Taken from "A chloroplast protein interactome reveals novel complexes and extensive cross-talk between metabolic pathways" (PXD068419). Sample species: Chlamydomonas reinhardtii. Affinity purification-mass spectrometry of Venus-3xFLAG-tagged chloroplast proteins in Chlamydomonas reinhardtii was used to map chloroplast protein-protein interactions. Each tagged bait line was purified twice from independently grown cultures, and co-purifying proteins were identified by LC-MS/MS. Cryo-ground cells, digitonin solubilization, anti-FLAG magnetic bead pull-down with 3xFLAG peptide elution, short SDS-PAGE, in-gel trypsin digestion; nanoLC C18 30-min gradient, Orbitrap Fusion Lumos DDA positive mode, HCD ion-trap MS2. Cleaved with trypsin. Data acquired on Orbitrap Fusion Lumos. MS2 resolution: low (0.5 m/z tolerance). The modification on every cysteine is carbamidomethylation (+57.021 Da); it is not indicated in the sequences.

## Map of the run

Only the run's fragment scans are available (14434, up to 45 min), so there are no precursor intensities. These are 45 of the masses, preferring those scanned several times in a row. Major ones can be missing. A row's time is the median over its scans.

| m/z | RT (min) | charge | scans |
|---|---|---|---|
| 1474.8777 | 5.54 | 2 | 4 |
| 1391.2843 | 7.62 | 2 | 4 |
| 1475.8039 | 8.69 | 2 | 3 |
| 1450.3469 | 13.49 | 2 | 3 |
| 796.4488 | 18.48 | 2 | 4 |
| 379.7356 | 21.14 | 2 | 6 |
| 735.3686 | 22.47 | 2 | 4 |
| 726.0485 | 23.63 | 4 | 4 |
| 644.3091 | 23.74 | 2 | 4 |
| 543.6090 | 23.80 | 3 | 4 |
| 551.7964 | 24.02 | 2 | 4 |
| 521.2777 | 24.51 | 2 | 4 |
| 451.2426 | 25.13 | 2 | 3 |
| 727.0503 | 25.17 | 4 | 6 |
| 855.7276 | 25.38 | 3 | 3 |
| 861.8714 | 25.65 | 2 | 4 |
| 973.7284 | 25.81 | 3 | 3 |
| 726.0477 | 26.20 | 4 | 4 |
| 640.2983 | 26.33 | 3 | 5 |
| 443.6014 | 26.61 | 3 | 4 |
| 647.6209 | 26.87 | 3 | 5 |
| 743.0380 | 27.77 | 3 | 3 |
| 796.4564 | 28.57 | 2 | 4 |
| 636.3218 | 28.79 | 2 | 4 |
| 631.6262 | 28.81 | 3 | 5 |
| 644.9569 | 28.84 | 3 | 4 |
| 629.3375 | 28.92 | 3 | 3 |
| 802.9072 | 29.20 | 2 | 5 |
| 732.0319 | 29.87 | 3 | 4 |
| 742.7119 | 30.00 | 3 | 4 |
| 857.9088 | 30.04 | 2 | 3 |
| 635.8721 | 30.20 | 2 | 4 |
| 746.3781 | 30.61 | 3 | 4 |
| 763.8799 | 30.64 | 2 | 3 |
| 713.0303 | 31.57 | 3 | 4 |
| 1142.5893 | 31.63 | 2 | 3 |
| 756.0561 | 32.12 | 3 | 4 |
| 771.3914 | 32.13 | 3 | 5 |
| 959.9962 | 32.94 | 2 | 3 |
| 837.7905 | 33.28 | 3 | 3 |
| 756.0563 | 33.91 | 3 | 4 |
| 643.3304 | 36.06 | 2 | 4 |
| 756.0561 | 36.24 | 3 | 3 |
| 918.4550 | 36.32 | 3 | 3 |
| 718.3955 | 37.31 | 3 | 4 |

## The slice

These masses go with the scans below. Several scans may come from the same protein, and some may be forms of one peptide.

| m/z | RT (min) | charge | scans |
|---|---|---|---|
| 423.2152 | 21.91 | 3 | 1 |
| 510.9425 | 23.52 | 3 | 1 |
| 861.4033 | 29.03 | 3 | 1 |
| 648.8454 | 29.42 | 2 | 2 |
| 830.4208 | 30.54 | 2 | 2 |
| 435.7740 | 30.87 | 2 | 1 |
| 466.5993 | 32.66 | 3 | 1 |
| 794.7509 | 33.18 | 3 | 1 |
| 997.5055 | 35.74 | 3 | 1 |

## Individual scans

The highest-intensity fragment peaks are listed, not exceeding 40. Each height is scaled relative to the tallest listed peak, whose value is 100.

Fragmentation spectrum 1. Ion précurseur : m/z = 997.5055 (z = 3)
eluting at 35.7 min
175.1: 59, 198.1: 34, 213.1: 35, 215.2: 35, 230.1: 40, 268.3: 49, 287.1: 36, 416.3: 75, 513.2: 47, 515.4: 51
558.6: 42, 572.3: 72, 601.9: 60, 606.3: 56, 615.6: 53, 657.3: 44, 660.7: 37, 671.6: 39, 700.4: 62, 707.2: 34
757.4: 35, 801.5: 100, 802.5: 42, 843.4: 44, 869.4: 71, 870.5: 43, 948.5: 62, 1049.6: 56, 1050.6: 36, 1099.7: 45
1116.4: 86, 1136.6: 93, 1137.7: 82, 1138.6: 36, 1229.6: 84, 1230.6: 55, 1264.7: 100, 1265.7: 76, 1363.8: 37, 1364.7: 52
Match: N(deam)GVDRNPDCSLLATLVQSTFTQGVQLR
ID confidence: weak
Competing matches: NGVDRN(deam)PDCSLLATLVQSTFTQGVQLR [very weak]
The site of the modification is ambiguous.
Protein: Pherophorin domain-containing protein (CHLRE_06g258800v5, A0A2K3DMI5)
Peak assignments (top candidate): y1 (175.1), y3 (416.3), y4 (515.4), y5 (572.3), y6 (700.4), y7 (801.5), y8 (948.5), y9 (1049.6), y10 (1136.6), y11 (1264.7), y12 (1363.8), b6 (657.3), b8 (869.4), b10 (1116.4), b11 (1229.6), b13(2+) (707.2), y7 13C (802.5), b8 13C (870.5), y9 13C (1050.6), y10 13C (1137.7), b11 13C (1230.6), y11 13C (1265.7)

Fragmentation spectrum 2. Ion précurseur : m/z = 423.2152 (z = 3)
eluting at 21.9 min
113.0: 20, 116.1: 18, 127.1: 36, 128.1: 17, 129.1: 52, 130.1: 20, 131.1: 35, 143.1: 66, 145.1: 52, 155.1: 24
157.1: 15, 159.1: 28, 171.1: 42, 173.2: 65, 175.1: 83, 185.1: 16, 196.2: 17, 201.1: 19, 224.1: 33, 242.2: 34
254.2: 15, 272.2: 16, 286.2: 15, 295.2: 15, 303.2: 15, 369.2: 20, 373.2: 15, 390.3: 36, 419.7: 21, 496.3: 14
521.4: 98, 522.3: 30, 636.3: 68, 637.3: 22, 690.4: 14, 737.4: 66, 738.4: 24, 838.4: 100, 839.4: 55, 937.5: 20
Match: ASTAVTTDMSKR
ID confidence: very strong
Protein: Ferredoxin--NADP reductase, chloroplastic (PETH, P53991)
Peak assignments: y1 (175.1), y2 (303.2), y3 (390.3), y4 (521.4), y5 (636.3), y6 (737.4), y6(2+) (369.2), y7 (838.4), y7(2+) (419.7), y8 (937.5), b2 (159.1), y1-18 (157.1), y2-17 (286.2), y3-17 (373.2), a2 (131.1), y4 13C (522.3), y5 13C (637.3), y6 13C (738.4), y7 13C (839.4)

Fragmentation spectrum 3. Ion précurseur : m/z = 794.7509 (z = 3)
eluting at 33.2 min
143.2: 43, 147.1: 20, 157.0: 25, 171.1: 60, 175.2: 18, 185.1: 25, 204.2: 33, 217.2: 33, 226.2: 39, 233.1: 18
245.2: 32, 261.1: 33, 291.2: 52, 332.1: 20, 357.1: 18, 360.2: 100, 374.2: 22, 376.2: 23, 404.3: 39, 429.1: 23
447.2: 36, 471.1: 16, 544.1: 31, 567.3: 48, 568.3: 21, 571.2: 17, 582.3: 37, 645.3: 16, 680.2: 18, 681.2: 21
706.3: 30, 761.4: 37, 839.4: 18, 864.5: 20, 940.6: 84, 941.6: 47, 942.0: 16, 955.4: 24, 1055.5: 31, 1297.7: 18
Match: AVFPSPFDPKAAVDPYLYLSGK
ID confidence: very strong
Protein: Pherophorin domain-containing protein (CHLRE_06g258800v5, A0A2K3DMI5)
Peak assignments: y1 (147.1), y2 (204.2), y3 (291.2), y4 (404.3), y5 (567.3), y6 (680.2), y8 (940.6), y9 (1055.5), y14(2+) (761.4), b2 (171.1), b10(2+) (544.1), a2 (143.2), a6 or b11-17(2+) (571.2), y5 13C (568.3), y8 13C (941.6)

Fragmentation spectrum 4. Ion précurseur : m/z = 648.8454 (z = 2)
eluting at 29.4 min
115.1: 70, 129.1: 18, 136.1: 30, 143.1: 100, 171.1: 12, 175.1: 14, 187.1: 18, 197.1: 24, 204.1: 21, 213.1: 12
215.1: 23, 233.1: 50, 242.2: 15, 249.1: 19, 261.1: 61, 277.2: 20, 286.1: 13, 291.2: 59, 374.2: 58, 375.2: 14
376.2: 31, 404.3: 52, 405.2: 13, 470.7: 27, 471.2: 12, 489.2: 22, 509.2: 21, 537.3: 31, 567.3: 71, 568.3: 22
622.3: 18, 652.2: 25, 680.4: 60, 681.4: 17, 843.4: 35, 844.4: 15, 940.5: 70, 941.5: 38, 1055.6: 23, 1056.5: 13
Against scan 3, this peptide measures about 1085.55 Da lighter. Shared peaks include scan 3's y2, y3, y4, y5, y6, y8 and y9.
Match: AAVDPYLYLSGK
ID confidence: very strong
Protein: Pherophorin domain-containing protein (CHLRE_06g258800v5, A0A2K3DMI5)
Peak assignments: y2 (204.1), y3 (291.2), y4 (404.3), y5 (567.3), y6 (680.4), y7 (843.4), y8 (940.5), y8(2+) (470.7), y9 (1055.6), b2 (143.1), b3 (242.2), y1-18 (129.1), y2-17 (187.1), a2 (115.1), imm Y (136.1), y4 13C (405.2), y5 13C (568.3), y6 13C (681.4), y7 13C (844.4), y8 13C (941.5), y9 13C (1056.5)

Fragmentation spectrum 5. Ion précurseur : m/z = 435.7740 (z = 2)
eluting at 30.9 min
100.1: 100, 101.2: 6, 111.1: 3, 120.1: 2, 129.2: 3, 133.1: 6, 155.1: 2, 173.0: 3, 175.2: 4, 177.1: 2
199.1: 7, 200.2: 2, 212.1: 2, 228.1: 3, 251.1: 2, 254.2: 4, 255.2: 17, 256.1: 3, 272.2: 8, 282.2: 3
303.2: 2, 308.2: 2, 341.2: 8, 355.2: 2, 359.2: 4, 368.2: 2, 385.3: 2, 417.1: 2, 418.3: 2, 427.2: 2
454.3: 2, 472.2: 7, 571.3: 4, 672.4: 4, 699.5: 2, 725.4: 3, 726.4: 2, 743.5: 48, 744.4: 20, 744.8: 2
Match: VQLLLER
ID confidence: very weak
Competing matches: QLRSLPR selected as M+1 [very weak]
Another sequence also explains some of the peaks.
Protein: PDZ domain-containing protein (CHLRE_03g180650v5, A0A2K3DXQ8), if the peptide is right
Peak assignments (top candidate): y1 (175.2), b2 (228.1), b3 (341.2), b4 (454.3)

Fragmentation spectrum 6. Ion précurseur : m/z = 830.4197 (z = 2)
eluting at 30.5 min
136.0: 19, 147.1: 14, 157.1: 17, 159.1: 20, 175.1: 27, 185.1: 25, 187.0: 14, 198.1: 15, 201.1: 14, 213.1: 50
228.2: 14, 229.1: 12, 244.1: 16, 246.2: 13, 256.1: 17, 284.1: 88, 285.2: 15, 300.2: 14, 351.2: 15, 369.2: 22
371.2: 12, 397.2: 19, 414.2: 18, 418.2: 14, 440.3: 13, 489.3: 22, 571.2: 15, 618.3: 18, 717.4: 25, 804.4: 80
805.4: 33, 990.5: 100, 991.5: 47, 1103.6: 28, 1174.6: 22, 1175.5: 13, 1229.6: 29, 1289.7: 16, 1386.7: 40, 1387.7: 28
Match: SSVPDALWSVEATAAR
ID confidence: very strong
Protein: SAP domain-containing protein (CHLRE_15g635650v5, A0A0M5MUP5)
Peak assignments: y4 (418.2), y5 (489.3), y6 (618.3), y7 (717.4), y8 (804.4), y9 (990.5), y10 (1103.6), y11 (1174.6), y12 (1289.7), y13 (1386.7), b4 (371.2), y2-18 (228.2), y3-17 (300.2), b3-18 (256.1), a2 (147.1), y1-18 or b2-18 (157.1), b2 or y1 (175.1), y2 or a3 (246.2), imm W (159.1), y8 13C (805.4), y9 13C (991.5), y11 13C (1175.5), y13 13C (1387.7)

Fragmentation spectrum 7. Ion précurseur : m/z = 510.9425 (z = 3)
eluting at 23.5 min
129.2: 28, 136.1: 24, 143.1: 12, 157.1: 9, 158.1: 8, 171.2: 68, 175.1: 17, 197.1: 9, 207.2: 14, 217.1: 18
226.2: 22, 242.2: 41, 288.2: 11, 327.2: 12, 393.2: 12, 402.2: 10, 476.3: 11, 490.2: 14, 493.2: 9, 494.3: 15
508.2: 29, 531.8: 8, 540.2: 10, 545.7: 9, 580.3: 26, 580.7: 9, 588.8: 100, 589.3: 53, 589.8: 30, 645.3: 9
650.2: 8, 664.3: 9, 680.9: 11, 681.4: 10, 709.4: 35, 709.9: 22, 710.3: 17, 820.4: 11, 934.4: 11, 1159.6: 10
Match: LGAIPQNTNYQRR
ID confidence: very strong
Protein: Pherophorin domain-containing protein (CHLRE_06g258800v5, A0A2K3DMI5)
Peak assignments: y1 (175.1), y7(2+) (476.3), y8(2+) (540.2), y9(2+) (588.8), y9(3+) (393.2), y10(2+) (645.3), y11(2+) (680.9), y12(2+) (709.4), b2 (171.2), b3 (242.2), b6 (580.3), y1-18 (157.1), y6-17 (820.4), y7-17 (934.4), y9-17 (1159.6), a2 (143.1), a4 (327.2), imm Y (136.1)

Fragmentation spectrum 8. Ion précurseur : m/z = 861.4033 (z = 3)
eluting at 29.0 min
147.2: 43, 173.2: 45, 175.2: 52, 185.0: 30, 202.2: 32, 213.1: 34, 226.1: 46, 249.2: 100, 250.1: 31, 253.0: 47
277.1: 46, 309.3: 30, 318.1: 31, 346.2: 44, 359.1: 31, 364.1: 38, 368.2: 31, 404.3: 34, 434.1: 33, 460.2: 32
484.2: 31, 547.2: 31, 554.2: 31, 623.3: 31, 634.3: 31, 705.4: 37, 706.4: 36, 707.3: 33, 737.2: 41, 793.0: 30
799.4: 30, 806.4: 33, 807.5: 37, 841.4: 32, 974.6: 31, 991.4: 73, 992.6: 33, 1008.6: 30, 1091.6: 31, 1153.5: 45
Match: LYSIASSRYGDDFDGQTASLCVR selected as M+1
ID confidence: strong
Competing matches: LYSIASSRYGDDFDGQ(deam)TASLCVR [very weak]
The 1 Da shift has two readings: isotope or deamidation.
Protein: a variant or close relative of Ferredoxin--NADP reductase, chloroplastic (PETH, P53991)
Peak assignments (top candidate): y1 (175.2), y3 (434.1), y4 (547.2), y5 (634.3), y6 (705.4), y7 (806.4), y9 (991.4), y21(2+) (1153.5), b2 (277.1), b3 (364.1), b18(2+) (974.6), y18-18(2+) (1008.6), b3-18 (346.2), y9 13C (992.6)

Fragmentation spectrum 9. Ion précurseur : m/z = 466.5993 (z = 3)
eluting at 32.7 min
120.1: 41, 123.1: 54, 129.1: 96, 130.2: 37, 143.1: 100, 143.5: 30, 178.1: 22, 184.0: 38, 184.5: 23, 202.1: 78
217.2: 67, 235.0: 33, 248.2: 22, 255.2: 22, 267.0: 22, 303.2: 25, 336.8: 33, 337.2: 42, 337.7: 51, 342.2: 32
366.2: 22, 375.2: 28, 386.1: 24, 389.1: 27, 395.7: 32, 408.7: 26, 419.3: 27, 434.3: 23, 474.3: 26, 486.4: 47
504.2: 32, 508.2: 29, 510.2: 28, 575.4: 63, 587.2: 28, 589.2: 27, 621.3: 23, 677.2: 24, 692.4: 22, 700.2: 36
Match: AAPFFDKLLFTK
ID confidence: very strong
Protein: Long-chain-fatty-acid--CoA ligase (CHLRE_13g566650v5, A0A2K3CZB0)
Peak assignments: y2 (248.2), y6(2+) (375.2), b2 (143.1), imm F (120.1)

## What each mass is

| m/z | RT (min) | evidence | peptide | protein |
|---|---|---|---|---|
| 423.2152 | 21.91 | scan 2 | ASTAVTTDMSKR | PETH |
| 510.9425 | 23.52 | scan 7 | LGAIPQNTNYQRR | Pherophorin domain-containing protein (A0A2K3DMI5) |
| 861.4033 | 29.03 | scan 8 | LYSIASSRYGDDFDGQTASLCVR selected as M+1 | a variant or close relative of PETH |
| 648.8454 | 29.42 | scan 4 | AAVDPYLYLSGK | Pherophorin domain-containing protein (A0A2K3DMI5) |
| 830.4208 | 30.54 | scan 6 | SSVPDALWSVEATAAR | SAP domain-containing protein (A0A0M5MUP5) |
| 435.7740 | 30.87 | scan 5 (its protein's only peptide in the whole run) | VQLLLER (only a guess) | PDZ domain-containing protein (A0A2K3DXQ8), if the peptide is right (rests on one peptide) |
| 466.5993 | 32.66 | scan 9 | AAPFFDKLLFTK | Long-chain-fatty-acid--CoA ligase (A0A2K3CZB0) |
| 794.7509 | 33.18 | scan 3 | AVFPSPFDPKAAVDPYLYLSGK | Pherophorin domain-containing protein (A0A2K3DMI5) |
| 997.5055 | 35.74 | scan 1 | N(deam)GVDRNPDCSLLATLVQSTFTQGVQLR (site uncertain) | Pherophorin domain-containing protein (A0A2K3DMI5) |

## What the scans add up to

- Scans 1, 3, 4 and 7: 4 peptides of Pherophorin domain-containing protein (CHLRE_06g258800v5, A0A2K3DMI5). These scans cover residues 578-590, 673-699 and 1223-1244 of its 1259 residues.
- Scans 2 and 8: 2 peptides of Ferredoxin--NADP reductase, chloroplastic (PETH, P53991) or of its close relatives.